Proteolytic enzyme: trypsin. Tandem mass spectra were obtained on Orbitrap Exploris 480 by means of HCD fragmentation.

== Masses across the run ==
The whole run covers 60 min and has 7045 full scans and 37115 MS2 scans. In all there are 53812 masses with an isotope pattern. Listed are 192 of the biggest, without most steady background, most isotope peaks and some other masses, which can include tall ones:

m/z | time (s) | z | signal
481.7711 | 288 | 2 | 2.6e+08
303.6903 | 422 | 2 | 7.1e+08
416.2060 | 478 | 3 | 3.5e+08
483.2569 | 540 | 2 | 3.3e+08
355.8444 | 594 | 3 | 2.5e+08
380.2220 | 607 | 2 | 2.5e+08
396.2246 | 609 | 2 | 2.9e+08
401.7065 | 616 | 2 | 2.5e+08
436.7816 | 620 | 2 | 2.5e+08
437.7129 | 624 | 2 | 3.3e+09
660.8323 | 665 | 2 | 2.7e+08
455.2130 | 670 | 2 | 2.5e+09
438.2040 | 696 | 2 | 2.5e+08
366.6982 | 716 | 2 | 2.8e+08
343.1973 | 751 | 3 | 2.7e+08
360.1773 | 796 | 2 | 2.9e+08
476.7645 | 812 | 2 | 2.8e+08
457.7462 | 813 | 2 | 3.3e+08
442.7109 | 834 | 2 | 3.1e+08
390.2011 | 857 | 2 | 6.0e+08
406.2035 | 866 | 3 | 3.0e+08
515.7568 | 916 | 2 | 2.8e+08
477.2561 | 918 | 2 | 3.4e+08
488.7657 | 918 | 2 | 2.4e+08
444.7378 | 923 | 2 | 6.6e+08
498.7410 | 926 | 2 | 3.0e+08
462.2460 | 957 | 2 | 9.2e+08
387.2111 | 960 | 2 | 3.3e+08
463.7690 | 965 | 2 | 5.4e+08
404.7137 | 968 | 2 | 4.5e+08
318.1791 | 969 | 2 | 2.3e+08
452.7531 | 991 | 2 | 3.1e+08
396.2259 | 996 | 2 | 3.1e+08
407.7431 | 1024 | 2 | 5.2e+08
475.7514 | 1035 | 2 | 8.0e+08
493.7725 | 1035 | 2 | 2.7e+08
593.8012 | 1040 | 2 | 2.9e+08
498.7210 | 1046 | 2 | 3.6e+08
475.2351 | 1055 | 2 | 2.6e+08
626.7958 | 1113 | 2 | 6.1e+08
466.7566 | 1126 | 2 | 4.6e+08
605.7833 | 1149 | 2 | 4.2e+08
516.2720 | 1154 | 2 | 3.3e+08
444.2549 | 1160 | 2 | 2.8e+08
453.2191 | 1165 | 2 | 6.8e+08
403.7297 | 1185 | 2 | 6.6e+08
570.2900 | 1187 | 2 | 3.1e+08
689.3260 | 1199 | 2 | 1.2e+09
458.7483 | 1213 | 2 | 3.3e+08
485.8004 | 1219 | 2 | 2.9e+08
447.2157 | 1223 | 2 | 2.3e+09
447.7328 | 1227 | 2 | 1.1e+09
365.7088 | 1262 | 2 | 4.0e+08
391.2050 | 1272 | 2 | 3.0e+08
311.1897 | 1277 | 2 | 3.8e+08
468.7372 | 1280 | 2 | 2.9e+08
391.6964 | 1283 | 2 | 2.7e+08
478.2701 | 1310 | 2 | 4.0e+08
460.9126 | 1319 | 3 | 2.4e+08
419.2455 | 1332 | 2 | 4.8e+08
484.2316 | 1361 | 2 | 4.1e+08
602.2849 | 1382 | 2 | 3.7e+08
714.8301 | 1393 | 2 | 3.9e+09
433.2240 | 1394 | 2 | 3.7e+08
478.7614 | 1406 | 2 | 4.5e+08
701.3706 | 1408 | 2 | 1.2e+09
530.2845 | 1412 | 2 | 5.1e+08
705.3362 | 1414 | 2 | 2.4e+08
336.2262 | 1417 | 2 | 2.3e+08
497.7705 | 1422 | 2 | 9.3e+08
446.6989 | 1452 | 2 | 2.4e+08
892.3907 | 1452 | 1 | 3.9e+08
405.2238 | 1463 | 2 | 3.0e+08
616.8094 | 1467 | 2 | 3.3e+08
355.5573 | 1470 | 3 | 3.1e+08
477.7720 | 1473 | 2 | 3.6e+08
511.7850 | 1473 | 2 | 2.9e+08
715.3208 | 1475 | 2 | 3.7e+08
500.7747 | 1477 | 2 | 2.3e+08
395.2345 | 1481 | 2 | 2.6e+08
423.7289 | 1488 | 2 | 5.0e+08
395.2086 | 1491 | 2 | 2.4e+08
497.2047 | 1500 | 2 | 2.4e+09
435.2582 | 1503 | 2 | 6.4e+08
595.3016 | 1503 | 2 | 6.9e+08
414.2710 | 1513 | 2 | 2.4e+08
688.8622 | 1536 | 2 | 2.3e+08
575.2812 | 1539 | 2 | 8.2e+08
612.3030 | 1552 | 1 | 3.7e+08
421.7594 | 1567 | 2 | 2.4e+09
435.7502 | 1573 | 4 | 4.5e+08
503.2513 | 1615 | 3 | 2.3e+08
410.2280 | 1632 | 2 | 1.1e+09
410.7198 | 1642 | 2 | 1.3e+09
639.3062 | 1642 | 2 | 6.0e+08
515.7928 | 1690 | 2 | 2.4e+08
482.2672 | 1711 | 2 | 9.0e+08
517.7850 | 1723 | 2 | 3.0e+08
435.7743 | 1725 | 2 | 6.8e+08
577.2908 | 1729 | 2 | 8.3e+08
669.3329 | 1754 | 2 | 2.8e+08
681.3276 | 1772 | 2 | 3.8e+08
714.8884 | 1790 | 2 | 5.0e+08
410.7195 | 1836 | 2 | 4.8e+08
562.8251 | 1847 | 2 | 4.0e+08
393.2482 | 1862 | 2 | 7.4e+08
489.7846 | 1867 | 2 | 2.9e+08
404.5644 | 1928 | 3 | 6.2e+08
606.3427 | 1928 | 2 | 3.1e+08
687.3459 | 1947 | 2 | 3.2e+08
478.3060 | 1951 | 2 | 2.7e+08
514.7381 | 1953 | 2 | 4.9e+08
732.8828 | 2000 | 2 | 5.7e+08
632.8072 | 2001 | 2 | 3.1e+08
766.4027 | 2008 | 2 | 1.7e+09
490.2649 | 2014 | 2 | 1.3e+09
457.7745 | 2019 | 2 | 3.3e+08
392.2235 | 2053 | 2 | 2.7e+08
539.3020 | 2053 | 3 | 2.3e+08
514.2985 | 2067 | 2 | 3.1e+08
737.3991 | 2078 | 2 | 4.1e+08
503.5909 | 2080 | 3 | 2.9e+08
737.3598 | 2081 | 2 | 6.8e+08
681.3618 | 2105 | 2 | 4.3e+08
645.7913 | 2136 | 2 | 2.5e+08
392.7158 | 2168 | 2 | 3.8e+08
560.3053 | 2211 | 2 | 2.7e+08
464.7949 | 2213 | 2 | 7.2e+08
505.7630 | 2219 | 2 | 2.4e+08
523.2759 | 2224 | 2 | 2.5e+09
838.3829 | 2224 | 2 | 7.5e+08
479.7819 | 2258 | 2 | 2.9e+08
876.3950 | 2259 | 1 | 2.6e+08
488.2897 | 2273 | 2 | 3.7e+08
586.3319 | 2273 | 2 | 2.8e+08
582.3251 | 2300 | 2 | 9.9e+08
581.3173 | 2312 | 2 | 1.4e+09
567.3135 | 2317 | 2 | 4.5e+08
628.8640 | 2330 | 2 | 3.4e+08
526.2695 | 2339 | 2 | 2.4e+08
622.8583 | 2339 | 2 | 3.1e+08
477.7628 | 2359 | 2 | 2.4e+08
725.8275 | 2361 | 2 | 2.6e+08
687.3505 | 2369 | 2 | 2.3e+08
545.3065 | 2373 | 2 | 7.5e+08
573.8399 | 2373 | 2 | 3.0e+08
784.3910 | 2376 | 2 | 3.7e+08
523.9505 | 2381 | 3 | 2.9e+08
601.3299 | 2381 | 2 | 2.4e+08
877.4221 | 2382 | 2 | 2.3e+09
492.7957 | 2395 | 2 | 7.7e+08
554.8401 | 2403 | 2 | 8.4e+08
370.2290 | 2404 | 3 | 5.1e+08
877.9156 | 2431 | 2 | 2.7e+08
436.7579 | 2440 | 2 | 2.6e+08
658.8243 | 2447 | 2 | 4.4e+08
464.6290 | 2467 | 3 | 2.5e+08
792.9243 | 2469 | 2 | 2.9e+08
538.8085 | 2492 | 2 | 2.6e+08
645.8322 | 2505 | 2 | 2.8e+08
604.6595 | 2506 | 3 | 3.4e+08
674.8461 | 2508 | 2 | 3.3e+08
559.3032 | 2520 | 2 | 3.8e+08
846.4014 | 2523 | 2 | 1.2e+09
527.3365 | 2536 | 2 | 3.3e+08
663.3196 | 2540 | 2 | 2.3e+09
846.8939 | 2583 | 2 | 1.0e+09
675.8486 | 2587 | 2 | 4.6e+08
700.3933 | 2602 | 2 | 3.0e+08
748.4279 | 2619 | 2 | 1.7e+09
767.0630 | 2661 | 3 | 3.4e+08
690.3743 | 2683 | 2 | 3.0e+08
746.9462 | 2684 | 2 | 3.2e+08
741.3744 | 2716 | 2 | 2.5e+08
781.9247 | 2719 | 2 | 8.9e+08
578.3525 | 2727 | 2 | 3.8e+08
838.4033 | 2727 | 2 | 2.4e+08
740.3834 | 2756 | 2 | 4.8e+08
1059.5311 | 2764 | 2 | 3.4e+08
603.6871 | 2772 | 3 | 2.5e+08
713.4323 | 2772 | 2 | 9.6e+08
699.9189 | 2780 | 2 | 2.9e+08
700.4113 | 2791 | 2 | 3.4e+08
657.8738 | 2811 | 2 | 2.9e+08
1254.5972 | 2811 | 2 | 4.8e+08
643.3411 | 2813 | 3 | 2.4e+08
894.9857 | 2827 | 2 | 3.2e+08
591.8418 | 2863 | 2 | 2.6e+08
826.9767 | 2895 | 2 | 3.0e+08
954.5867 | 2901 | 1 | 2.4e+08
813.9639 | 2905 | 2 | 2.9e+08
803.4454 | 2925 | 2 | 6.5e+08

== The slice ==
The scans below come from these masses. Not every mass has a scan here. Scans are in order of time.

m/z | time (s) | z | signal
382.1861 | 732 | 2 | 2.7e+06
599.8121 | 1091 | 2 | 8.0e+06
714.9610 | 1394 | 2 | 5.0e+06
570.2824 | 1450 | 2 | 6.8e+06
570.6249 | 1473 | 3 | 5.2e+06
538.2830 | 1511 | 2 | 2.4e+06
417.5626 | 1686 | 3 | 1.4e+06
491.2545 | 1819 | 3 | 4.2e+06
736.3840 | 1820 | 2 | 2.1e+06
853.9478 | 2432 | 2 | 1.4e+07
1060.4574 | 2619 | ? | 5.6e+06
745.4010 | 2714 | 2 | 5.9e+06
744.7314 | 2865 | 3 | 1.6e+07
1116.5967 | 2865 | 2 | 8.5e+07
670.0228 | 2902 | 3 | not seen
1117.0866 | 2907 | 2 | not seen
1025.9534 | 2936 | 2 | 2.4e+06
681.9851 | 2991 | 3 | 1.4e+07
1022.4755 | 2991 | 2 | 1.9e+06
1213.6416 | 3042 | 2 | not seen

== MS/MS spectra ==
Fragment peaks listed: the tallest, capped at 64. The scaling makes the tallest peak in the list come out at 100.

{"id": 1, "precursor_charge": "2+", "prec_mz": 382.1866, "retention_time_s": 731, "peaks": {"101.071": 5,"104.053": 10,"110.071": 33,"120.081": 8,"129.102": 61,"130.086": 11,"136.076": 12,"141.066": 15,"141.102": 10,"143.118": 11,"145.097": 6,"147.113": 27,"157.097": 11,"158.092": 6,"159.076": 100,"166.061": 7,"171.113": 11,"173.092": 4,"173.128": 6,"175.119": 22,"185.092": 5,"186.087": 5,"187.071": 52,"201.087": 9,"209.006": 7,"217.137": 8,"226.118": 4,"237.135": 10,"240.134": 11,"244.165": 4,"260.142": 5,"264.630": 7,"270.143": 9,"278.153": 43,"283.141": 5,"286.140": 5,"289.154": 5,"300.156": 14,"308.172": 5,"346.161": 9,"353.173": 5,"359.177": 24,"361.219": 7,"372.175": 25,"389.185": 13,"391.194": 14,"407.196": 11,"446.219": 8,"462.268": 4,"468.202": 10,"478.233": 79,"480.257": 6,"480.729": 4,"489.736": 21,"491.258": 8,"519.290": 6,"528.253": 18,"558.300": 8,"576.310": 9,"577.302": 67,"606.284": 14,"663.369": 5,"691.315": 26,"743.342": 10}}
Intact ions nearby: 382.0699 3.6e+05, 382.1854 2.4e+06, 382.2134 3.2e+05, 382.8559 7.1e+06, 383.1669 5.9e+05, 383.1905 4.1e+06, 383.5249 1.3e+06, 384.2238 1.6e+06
Putative IDs:
1. DAVAEMK (confidence 98%)
Fragment matches: 104.053 M immonium | 129.102 y1-H2O | 130.086 y1-NH3 | 143.118 AV-CO internal | 147.113 y1 | 159.076 a2 | 171.113 AV internal | 173.092 AE-CO internal | 187.071 b2 | 201.087 AE internal | 260.142 y2-H2O | 278.153 y2 | 286.140 b3 | 289.154 y5++ | 300.156 VAE internal | 389.185 y3-H2O | 407.196 y3 | 478.233 y4 | 577.302 y5

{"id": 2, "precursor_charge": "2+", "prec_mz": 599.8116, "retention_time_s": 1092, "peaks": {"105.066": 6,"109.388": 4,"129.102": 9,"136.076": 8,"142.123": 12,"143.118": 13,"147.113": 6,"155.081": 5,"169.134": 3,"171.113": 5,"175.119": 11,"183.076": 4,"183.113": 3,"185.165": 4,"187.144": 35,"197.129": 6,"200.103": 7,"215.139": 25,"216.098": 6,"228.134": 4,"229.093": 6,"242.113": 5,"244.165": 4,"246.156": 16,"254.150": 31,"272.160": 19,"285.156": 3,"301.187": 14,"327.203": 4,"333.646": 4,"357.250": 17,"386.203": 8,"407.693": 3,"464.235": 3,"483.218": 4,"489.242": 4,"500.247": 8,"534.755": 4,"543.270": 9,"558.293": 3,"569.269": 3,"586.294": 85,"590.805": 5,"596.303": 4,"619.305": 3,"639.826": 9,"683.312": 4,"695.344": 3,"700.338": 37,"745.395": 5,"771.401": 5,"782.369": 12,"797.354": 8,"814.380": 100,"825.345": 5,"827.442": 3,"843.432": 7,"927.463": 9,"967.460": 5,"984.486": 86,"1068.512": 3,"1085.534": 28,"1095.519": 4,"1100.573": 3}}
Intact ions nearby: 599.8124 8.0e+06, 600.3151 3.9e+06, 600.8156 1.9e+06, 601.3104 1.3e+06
Putative IDs:
1. ITGINNPNEAR (confidence 99%)
Fragment matches: 143.118 GI-CO internal | 171.113 GI internal | 175.119 y1 | 187.144 a2 | 197.129 b2-H2O | 215.139 b2 | 228.134 IN internal | 229.093 NN internal | 244.165 a3 | 246.156 y2 | 254.150 b3-H2O | 272.160 b3 | 285.156 GIN internal | 386.203 TGIN internal | 407.693 y7++ | 464.235 y8++ | 489.242 y4 | 534.755 y10-NH3++ | 543.270 y10++ | 569.269 y5-NH3 | 586.294 y5 | 590.805 parent-H2O++ | 596.303 b6-NH3 | 683.312 y6-NH3 | 700.338 y6 | 797.354 y7-NH3 | 814.380 y7 | 927.463 y8 | 967.460 y9-NH3 | 984.486 y9 | 1068.512 y10-NH3 | 1085.534 y10

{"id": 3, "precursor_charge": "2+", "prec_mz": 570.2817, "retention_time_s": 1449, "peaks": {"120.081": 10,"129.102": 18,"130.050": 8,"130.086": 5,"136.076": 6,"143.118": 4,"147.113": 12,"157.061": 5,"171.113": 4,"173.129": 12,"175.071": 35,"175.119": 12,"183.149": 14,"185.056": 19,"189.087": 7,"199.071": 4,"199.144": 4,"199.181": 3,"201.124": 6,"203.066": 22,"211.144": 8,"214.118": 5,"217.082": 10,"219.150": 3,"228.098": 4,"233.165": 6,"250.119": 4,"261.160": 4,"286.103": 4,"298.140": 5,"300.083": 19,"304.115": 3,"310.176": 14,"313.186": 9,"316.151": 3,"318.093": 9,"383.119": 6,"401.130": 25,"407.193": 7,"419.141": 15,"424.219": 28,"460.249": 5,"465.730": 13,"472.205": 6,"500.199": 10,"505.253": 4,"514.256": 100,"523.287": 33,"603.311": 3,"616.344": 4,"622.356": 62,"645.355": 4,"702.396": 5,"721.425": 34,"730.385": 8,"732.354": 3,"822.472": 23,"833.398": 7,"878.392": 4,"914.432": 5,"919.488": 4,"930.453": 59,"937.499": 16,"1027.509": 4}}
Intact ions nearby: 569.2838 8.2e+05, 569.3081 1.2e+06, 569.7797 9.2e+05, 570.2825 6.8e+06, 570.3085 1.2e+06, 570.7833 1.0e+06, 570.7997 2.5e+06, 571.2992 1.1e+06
Putative IDs:
1. DSDTVVVNYK (confidence 99%)
Fragment matches: 129.102 y1-H2O | 130.086 y1-NH3 | 136.076 Y immonium | 147.113 y1 | 173.129 TV-CO internal | 175.071 a2 | 185.056 b2-H2O | 189.087 DT-CO internal | 199.071 DT-H2O internal | 199.144 VV internal | 201.124 TV internal | 203.066 b2 | 214.118 VN internal | 217.082 DT internal | 286.103 SDT-H2O internal | 298.140 DTV-H2O internal | 300.083 b3-H2O | 304.115 SDT internal | 310.176 y2 | 313.186 VVN internal | 316.151 DTV internal | 318.093 b3 | 401.130 b4-H2O | 407.193 y3-NH3 | 419.141 b4 | 424.219 y3 | 460.249 y8-H2O++ | 500.199 b5-H2O | 523.287 y4 | 622.356 y5 | 721.425 y6 | 822.472 y7 | 919.488 y8-H2O | 937.499 y8

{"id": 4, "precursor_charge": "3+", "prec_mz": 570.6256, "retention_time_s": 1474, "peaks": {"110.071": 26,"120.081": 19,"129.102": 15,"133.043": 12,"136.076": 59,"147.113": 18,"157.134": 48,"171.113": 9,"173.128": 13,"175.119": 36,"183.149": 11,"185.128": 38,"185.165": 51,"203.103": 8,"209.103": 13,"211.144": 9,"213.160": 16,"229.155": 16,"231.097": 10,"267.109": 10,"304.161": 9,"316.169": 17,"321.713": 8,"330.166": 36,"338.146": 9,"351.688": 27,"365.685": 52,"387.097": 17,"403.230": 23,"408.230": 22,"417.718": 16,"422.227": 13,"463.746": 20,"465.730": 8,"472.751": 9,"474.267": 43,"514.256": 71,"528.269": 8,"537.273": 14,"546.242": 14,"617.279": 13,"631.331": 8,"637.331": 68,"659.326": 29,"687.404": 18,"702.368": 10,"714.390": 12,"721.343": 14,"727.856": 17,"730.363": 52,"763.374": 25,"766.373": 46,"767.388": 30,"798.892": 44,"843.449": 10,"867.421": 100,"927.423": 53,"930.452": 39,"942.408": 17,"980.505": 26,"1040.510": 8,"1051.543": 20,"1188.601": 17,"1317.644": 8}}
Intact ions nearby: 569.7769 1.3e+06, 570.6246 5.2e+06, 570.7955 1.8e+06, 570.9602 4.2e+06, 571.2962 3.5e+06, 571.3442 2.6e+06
Putative IDs:
1. IAAHEHAITEYAVER (confidence 99%)
Fragment matches: 110.071 H immonium | 136.076 Y immonium | 157.134 a2 | 171.113 AV internal | 175.119 y1 | 185.128 b2 | 203.103 TE-CO internal | 209.103 AH internal | 231.097 TE internal | 267.109 HE internal | 304.161 y2 | 330.166 b6++ | 338.146 AHE internal | 365.685 b7++ | 403.230 y3 | 422.227 b8++ | 463.746 b9-H2O++ | 472.751 b9++ | 474.267 y4 | 528.269 b10-H2O++ | 537.273 b10++ | 631.331 a6 | 637.331 y5 | 659.326 b6 | 702.368 a7 | 727.856 y12++ | 730.363 b7 | 763.374 y13++ | 766.373 y6 | 798.892 y14++ | 843.449 b8 | 867.421 y7 | 980.505 y8 | 1051.543 y9 | 1188.601 y10 | 1317.644 y11

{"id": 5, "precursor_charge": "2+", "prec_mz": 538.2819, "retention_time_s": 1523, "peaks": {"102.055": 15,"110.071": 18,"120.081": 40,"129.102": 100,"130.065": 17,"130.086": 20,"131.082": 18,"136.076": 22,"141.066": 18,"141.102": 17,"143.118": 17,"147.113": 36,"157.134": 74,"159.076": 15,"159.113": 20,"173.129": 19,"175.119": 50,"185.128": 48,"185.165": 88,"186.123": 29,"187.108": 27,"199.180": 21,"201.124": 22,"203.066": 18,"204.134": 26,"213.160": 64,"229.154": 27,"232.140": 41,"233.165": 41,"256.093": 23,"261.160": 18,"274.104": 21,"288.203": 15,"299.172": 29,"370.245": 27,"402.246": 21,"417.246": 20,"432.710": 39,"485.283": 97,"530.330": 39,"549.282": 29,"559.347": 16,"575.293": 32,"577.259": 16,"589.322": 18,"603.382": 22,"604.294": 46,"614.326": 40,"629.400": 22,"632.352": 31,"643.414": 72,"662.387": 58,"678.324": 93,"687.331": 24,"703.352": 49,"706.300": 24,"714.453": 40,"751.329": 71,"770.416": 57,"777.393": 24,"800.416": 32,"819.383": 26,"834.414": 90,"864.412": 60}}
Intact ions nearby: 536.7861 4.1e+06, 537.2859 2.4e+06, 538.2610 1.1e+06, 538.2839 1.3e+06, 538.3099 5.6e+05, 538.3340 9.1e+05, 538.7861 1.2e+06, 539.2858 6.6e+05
Putative IDs:
1. AGLGVEM(+15.99)AVGR (confidence 99%)
Fragment matches: 102.055 E immonium | 175.119 y1 | 232.140 y2 | 299.172 b4 | 402.246 y4 | 485.283 y5-CH4SO | 549.282 y5 | 614.326 y6-CH4SO | 678.324 y6 | 770.416 y8-CH4SO | 777.393 y7 | 834.414 y8

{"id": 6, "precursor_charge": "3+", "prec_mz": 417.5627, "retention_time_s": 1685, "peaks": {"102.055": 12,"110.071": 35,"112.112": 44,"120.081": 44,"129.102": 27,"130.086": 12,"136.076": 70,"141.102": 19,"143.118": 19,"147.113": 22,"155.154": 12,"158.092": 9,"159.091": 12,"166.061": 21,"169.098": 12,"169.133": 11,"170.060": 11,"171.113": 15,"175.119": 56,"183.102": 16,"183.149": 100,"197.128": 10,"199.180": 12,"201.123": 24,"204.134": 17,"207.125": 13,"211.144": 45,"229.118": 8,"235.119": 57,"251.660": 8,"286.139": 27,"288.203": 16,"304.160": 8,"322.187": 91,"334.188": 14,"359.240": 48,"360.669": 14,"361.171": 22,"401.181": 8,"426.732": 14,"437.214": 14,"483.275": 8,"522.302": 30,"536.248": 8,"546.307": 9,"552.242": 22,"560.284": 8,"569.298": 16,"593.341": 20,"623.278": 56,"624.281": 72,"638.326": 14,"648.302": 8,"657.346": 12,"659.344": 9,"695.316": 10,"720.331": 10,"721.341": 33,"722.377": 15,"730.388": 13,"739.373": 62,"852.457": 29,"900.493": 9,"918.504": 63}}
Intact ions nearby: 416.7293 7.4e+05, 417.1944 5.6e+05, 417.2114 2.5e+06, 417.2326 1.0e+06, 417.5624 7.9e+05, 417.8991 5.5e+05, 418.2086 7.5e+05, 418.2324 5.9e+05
Putative IDs:
1. LGDIITYRN(+0.98)GK (confidence 98%)
Fragment matches: 129.102 y1-H2O | 130.086 y1-NH3 | 136.076 Y immonium | 143.118 a2 | 147.113 y1 | 171.113 b2 | 204.134 y2 | 286.139 b3 | 426.732 y7++ | 483.275 y8++ | 536.248 TYRN(+0.98) internal | 569.298 y10++ | 638.326 y5 | 739.373 y6 | 852.457 y7

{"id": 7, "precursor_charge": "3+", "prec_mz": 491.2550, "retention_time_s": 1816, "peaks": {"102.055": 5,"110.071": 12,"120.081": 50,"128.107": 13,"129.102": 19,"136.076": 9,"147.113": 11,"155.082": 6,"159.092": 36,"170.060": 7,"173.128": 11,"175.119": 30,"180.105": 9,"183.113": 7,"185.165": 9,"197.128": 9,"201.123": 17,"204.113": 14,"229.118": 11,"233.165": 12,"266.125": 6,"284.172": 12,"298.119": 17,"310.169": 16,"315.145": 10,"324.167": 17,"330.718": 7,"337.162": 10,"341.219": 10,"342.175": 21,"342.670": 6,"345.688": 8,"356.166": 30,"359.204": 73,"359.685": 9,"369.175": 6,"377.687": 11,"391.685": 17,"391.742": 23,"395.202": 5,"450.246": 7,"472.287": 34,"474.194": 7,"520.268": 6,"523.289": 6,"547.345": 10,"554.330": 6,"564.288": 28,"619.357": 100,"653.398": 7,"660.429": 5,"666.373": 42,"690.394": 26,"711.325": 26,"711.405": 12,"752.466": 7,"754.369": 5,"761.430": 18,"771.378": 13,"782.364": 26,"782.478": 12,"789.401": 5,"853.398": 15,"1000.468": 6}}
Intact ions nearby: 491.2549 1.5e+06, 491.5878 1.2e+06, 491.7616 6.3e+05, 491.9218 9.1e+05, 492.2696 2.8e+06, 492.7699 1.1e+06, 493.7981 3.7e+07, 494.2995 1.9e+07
Putative IDs:
1. GAHAIGGM(+15.99)AAFIPSR (confidence 99%)
Fragment matches: 110.071 H immonium | 120.081 F immonium | 175.119 y1 | 180.105 y3++ | 266.125 b3 | 337.162 b4 | 342.175 y3-NH3 | 356.166 b8++ | 359.204 y3 | 391.685 b9++ | 450.246 b5 | 472.287 y4 | 564.288 b7 | 619.357 y5 | 690.394 y6 | 711.325 b8 | 754.369 a9 | 761.430 y7 | 782.364 b9 | 789.401 b10-CH4SO | 853.398 b10 | 1000.468 b11

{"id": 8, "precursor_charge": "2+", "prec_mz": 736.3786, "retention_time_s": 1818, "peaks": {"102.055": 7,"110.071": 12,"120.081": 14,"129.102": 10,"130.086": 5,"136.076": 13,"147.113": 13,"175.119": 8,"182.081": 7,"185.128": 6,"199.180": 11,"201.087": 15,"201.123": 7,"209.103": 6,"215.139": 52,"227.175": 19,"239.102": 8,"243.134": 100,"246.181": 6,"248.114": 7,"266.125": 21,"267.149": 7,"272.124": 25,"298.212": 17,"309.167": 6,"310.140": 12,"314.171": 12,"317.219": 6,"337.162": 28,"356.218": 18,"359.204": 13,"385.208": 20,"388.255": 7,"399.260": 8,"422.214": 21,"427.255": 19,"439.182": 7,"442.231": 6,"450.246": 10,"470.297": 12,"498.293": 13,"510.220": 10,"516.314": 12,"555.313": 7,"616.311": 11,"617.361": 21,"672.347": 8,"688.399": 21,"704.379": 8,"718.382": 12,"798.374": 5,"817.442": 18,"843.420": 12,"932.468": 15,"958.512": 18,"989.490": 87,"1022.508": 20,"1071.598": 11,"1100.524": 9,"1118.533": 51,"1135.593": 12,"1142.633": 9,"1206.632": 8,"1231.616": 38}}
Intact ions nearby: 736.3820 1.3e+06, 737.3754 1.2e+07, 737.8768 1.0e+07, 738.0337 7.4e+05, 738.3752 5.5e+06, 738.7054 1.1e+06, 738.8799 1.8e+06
The same neutral mass as scan 7, in a different charge state and at about the same time. Shared peaks include that scan's b3, b4, b5, y1 and y3.
Putative IDs:
1. GAHAIGGM(+15.99)AAFIPSR (confidence 90%)
Fragment matches: 110.071 H immonium | 120.081 F immonium | 175.119 y1 | 248.114 b3-H2O | 266.125 b3 | 309.167 a4 | 337.162 b4 | 359.204 y3 | 450.246 b5 | 672.347 y13++ | 704.379 parent-CH4SO++ | 958.512 y10-CH4SO | 1022.508 y10 | 1071.598 y11-CH4SO | 1135.593 y11 | 1142.633 y12-CH4SO | 1206.632 y12
Apparently also in the isolation window: LELEGDEATGAAAVK, 2+, precursor 737.38. Ions: 147.113 y1 | 243.134 b2 | 246.181 y2 | 317.219 y3 | 356.218 b3 | 388.255 y4 | 516.314 y6 | 617.361 y7 | 688.399 y8 | 817.442 y9 | 932.468 y10 | 989.490 y11 | 1118.533 y12 | 1231.616 y13

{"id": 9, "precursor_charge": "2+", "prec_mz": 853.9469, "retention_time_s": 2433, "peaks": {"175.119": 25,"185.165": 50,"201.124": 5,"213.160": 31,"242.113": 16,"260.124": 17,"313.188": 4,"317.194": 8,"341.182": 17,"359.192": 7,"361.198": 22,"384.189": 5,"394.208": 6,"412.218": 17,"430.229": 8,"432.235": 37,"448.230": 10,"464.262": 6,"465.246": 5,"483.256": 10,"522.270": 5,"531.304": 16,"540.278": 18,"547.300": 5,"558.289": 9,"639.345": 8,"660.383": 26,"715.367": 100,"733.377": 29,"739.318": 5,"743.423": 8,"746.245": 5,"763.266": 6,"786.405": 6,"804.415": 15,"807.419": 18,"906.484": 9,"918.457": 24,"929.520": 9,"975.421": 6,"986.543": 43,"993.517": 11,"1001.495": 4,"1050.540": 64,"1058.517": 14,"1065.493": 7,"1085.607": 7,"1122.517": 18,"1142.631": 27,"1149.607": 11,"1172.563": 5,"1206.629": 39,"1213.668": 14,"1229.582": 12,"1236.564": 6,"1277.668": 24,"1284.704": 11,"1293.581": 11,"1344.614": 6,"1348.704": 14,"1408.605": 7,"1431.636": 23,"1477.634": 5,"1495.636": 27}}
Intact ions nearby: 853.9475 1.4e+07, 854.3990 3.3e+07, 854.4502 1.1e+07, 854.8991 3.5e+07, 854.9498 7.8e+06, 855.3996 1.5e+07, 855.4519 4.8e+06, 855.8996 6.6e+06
Putative IDs:
1. TASVAAGVGSVM(+15.99)PVFAAR (confidence 99%)
Fragment matches: 175.119 y1 | 242.113 b3-H2O | 260.124 b3 | 317.194 y3 | 341.182 b4-H2O | 359.192 b4 | 412.218 b5-H2O | 430.229 b5 | 464.262 y4 | 483.256 b6-H2O | 540.278 b7-H2O | 558.289 b7 | 660.383 y6 | 743.423 y7-CH4SO | 807.419 y7 | 906.484 y8 | 929.520 y9-CH4SO | 986.543 y10-CH4SO | 993.517 y9 | 1050.540 y10 | 1085.607 y11-CH4SO | 1142.631 y12-CH4SO | 1149.607 y11 | 1206.629 y12 | 1213.668 y13-CH4SO | 1277.668 y13 | 1284.704 y14-CH4SO | 1348.704 y14

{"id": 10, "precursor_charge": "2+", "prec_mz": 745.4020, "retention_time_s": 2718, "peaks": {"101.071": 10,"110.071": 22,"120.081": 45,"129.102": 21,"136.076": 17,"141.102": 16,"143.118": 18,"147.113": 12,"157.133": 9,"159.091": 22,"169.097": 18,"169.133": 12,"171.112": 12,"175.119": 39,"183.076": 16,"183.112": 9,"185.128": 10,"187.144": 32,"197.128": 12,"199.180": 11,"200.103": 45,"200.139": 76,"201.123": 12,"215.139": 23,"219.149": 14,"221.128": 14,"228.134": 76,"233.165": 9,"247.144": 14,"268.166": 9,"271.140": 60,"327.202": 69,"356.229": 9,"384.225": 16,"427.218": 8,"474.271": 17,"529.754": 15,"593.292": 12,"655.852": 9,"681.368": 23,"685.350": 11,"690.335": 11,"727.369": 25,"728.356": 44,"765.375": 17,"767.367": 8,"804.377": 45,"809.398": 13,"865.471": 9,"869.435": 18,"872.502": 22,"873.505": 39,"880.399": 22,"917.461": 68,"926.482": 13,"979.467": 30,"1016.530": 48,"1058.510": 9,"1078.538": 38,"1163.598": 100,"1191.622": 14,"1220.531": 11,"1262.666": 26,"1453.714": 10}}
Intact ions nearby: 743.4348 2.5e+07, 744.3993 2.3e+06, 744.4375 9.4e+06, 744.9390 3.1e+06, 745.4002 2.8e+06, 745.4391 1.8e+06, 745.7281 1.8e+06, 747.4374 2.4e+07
Putative IDs: unidentified

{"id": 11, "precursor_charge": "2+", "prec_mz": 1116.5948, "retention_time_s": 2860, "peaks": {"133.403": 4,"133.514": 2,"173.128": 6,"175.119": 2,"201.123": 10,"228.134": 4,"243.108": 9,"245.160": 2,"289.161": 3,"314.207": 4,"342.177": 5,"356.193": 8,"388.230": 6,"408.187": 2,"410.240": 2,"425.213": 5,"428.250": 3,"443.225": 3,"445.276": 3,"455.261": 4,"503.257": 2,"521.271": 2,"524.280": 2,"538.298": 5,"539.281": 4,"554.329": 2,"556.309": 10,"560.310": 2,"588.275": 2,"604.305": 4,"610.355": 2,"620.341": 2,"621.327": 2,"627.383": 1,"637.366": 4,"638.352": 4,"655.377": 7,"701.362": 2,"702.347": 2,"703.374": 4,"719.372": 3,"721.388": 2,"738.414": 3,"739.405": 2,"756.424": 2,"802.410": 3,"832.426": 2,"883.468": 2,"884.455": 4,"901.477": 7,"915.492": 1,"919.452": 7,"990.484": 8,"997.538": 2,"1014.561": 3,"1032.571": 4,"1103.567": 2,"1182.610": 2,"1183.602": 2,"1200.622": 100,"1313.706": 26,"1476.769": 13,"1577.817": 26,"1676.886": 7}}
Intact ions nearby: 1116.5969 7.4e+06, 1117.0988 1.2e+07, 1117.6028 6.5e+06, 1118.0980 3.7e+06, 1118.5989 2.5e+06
Putative IDs:
1. TVINQVTYLPIASEVTDVNR (confidence 99%)
Fragment matches: 173.128 a2 | 175.119 y1 | 201.123 b2 | 228.134 IN internal | 243.108 NQ internal | 289.161 y2 | 314.207 b3 | 342.177 NQV internal | 356.193 INQ internal | 388.230 y3 | 410.240 b4-H2O | 428.250 b4 | 443.225 NQVT internal | 455.261 VINQ internal | 503.257 y4 | 538.298 b5-H2O | 539.281 b5-NH3 | 556.309 b5 | 604.305 y5 | 627.383 a6 | 637.366 b6-H2O | 638.352 b6-NH3 | 655.377 b6 | 703.374 y6 | 738.414 b7-H2O | 756.424 b7 | 901.477 b8-H2O | 919.452 y8 | 990.484 y9 | 1014.561 b9-H2O | 1032.571 b9 | 1103.567 y10 | 1182.610 y11-H2O | 1183.602 y11-NH3 | 1200.622 y11 | 1313.706 y12 | 1476.769 y13 | 1577.817 y14 | 1676.886 y15

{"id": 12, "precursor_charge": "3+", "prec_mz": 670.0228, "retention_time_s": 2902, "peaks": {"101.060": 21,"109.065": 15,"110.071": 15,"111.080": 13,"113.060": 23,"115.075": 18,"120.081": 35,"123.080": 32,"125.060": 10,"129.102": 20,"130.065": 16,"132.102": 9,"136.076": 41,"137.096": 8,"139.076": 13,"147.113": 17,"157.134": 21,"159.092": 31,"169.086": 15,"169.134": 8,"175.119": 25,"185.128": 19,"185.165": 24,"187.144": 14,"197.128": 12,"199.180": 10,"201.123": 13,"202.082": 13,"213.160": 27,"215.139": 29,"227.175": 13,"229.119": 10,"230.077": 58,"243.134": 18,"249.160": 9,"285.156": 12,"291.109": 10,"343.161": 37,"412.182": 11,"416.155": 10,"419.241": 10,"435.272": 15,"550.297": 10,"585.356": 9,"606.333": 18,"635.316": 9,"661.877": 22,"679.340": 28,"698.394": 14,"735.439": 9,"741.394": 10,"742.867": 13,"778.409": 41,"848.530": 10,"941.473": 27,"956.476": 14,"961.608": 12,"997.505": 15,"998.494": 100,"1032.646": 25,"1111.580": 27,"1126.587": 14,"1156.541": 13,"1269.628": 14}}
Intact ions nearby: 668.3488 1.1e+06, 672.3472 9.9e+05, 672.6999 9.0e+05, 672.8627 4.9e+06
Putative IDs:
1. IENGILVLEDINEHPFR (confidence 90%)
Fragment matches: 110.071 H immonium | 120.081 F immonium | 175.119 y1 | 215.139 a2 | 243.134 b2 | 419.241 y3 | 635.316 y10++ | 741.394 y12++ | 1156.541 y9 | 1269.628 y10

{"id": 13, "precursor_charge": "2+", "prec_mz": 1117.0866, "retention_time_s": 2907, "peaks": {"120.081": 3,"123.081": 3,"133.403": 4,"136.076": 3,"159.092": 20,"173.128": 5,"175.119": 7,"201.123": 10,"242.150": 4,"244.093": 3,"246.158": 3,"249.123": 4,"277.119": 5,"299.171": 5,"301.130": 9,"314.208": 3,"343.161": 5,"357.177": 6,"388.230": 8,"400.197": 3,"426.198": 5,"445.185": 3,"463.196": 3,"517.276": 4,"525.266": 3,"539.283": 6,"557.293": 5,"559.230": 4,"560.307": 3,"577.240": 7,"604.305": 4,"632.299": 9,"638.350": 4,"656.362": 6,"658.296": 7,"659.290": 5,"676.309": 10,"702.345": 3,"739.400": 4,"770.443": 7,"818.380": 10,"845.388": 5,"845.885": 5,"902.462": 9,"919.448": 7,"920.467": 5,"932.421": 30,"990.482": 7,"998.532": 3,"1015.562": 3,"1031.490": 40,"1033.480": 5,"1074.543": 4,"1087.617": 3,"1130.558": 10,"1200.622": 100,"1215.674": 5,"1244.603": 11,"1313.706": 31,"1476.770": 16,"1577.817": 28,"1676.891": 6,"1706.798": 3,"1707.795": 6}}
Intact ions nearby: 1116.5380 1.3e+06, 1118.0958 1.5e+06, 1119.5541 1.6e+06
Against scan 11, this peptide measures about 0.98 Da heavier. Shared peaks include that scan's y5, y8, y9, y11, y12, y13, y14 and y15. Shifted by that mass: that scan's b5 to 557.293, b6 to 656.362.
Putative IDs:
1. TVIN(+0.98)QVTYLPIASEVTDVNR (confidence 60%)
2. TVINQ(+0.98)VTYLPIASEVTDVNR (confidence 35%)
Positional isomers that this scan does not fully resolve.
Fragment matches, taking the likeliest candidate: 136.076 Y immonium | 173.128 a2 | 175.119 y1 | 201.123 b2 | 244.093 N(+0.98)Q internal | 314.208 b3 | 343.161 N(+0.98)QV internal | 357.177 IN(+0.98)Q internal | 388.230 y3 | 539.283 b5-H2O | 557.293 b5 | 604.305 y5 | 638.350 b6-H2O | 656.362 b6 | 739.400 b7-H2O | 902.462 b8-H2O | 919.448 y8 | 920.467 b8 | 990.482 y9 | 1200.622 y11 | 1313.706 y12 | 1476.770 y13 | 1577.817 y14 | 1676.891 y15

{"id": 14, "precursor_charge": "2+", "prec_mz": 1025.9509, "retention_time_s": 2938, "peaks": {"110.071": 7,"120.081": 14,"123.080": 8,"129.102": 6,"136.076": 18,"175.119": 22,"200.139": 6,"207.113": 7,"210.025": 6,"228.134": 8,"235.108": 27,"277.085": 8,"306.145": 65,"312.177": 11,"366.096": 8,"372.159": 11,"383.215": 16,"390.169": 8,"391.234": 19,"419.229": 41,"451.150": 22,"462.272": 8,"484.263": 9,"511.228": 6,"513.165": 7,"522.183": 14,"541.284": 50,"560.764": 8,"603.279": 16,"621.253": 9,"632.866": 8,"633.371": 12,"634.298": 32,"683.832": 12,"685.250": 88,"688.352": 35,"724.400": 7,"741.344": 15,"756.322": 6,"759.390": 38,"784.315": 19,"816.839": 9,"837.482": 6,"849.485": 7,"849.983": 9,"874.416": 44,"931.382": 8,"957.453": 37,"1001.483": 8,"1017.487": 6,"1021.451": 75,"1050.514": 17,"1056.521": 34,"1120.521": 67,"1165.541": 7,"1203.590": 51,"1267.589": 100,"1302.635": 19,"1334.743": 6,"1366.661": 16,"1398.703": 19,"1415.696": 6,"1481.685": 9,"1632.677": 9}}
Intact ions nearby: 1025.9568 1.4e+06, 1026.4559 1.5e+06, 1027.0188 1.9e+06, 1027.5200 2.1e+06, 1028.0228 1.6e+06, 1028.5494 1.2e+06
Putative IDs:
1. YAALC(+47.98)DVFVM(+15.99)DAFGTAHR (confidence 90%)
Fragment matches: 110.071 H immonium | 120.081 F immonium | 136.076 Y immonium | 175.119 y1 | 207.113 a2 | 235.108 b2 | 306.145 b3 | 312.177 y2 | 366.096 C(+47.98)DV internal | 383.215 y3 | 391.234 a4 | 419.229 b4 | 451.150 ALC(+47.98)D internal | 484.263 y4 | 511.228 y9++ | 513.165 C(+47.98)DVF internal | 541.284 y5 | 560.764 y10++ | 634.298 y11++ | 683.832 y12++ | 685.250 b6 | 688.352 y6 | 741.344 y13++ | 756.322 a7 | 759.390 y7 | 784.315 b7 | 816.839 y14++ | 874.416 y8 | 931.382 b8 | 957.453 y9-CH4SO | 1021.451 y9 | 1056.521 y10-CH4SO | 1120.521 y10 | 1203.590 y11-CH4SO | 1267.589 y11 | 1366.661 y12 | 1481.685 y13 | 1632.677 y14

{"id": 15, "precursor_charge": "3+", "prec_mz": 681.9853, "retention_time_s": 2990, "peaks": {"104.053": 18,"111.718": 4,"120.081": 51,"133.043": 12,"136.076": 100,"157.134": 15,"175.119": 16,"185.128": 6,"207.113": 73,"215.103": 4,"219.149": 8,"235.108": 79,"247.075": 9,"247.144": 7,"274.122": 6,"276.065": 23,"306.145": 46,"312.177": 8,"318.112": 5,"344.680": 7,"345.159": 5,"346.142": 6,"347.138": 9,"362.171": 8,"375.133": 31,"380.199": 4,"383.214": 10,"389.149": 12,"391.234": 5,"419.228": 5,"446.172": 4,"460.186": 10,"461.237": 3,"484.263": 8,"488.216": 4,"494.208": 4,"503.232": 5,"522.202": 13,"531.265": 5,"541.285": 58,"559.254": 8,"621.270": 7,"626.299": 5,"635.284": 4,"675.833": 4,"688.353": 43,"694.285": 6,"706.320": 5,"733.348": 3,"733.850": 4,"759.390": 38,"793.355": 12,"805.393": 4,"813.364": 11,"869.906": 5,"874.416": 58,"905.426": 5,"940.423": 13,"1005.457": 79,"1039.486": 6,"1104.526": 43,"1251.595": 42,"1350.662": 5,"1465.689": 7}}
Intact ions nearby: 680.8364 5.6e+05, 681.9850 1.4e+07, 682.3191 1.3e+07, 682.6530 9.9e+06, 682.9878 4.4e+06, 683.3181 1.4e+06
Compared with scan 14, this peptide measures about 6.95 Da lighter. The peaks in common include scan 14's y1, y2, y3, y4, y5, y6, y7 and y8. Shifted by that mass, divided by the ion's charge: scan 14's y14++ to 813.364.
Putative IDs:
1. YAALC(+57.02)DVFVMDAFGTAHR (confidence 99%)
Fragment matches: 104.053 M immonium | 120.081 F immonium | 133.043 C(cam) immonium | 136.076 Y immonium | 157.134 AL-CO internal | 175.119 y1 | 185.128 AL internal | 207.113 a2 | 215.103 DV internal | 219.149 VF-CO internal | 235.108 b2 | 247.075 MD internal | 247.144 VF internal | 274.122 LC(+57.02) internal | 276.065 C(+57.02)D internal | 306.145 b3 | 312.177 y2 | 318.112 MDA internal | 344.680 y6++ | 345.159 ALC(+57.02) internal | 346.142 VMD internal | 362.171 DVF internal | 375.133 C(+57.02)DV internal | 380.199 y7++ | 383.214 y3 | 389.149 LC(+57.02)D internal | 391.234 a4 | 419.228 b4 | 460.186 ALC(+57.02)D internal | 461.237 DVFV internal | 484.263 y4 | 488.216 LC(+57.02)DV internal | 503.232 y9++ | 522.202 C(+57.02)DVF internal | 541.285 y5 | 626.299 y11++ | 675.833 y12++ | 688.353 y6 | 694.285 b6 | 733.348 y13++ | 733.850 y13++ 13C | 759.390 y7 | 793.355 b7 | 813.364 y14++ | 869.906 y15++ | 874.416 y8 | 905.426 y16++ | 940.423 b8 | 1005.457 y9 | 1039.486 b9 | 1104.526 y10 | 1251.595 y11 | 1350.662 y12 | 1465.689 y13

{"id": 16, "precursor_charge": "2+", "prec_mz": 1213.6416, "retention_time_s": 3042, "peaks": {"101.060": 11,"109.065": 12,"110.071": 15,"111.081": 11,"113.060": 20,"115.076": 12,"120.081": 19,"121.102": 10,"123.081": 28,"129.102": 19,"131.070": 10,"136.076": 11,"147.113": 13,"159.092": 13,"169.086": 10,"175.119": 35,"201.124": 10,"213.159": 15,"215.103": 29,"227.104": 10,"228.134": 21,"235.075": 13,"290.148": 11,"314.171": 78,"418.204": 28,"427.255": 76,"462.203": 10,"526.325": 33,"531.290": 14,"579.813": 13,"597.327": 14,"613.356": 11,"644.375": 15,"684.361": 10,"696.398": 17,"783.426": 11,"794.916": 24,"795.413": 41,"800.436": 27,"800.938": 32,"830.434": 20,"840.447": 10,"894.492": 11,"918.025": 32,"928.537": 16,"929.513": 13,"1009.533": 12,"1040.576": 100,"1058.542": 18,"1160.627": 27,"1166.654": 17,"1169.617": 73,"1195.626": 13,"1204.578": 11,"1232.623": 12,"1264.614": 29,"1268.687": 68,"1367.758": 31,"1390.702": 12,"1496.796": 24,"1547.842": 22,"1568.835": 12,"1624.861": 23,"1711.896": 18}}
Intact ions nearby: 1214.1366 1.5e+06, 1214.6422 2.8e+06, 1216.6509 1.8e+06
Putative IDs:
1. DVVIVSTSGAEVVEPIGELLGADR at M+1 (confidence 99%)
Fragment matches: 175.119 y1 | 213.159 VI internal | 215.103 b2 | 227.104 EP internal | 290.148 y2 | 314.171 b3 | 418.204 y4 | 427.255 b4 | 526.325 b5 | 531.290 y5 | 613.356 b6 | 644.375 y6 | 696.398 b7-H2O | 783.426 b8-H2O | 830.434 y8 | 840.447 b9-H2O | 1040.576 y10 | 1058.542 b11 | 1169.617 y11 | 1268.687 y12 | 1367.758 y13 | 1496.796 y14 | 1624.861 y16 | 1711.896 y17

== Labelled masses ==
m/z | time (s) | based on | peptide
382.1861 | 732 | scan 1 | DAVAEMK
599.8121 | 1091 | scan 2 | ITGINNPNEAR
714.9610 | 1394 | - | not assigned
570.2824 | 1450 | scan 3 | DSDTVVVNYK
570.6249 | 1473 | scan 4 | IAAHEHAITEYAVER
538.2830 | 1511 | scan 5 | AGLGVEM(+15.99)AVGR
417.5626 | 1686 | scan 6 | LGDIITYRN(+0.98)GK
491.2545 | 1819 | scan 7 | GAHAIGGM(+15.99)AAFIPSR
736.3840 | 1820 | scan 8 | GAHAIGGM(+15.99)AAFIPSR
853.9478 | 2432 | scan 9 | TASVAAGVGSVM(+15.99)PVFAAR
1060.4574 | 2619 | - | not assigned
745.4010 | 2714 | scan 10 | not assigned
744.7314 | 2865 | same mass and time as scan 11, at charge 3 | TVINQVTYLPIASEVTDVNR
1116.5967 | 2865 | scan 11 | TVINQVTYLPIASEVTDVNR
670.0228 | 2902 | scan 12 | IENGILVLEDINEHPFR
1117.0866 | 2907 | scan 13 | TVIN(+0.98)QVTYLPIASEVTDVNR (site uncertain)
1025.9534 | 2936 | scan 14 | YAALC(+47.98)DVFVM(+15.99)DAFGTAHR
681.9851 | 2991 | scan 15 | YAALC(+57.02)DVFVMDAFGTAHR
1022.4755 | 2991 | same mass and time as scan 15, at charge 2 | YAALC(+57.02)DVFVMDAFGTAHR
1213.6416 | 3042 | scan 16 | DVVIVSTSGAEVVEPIGELLGADR at M+1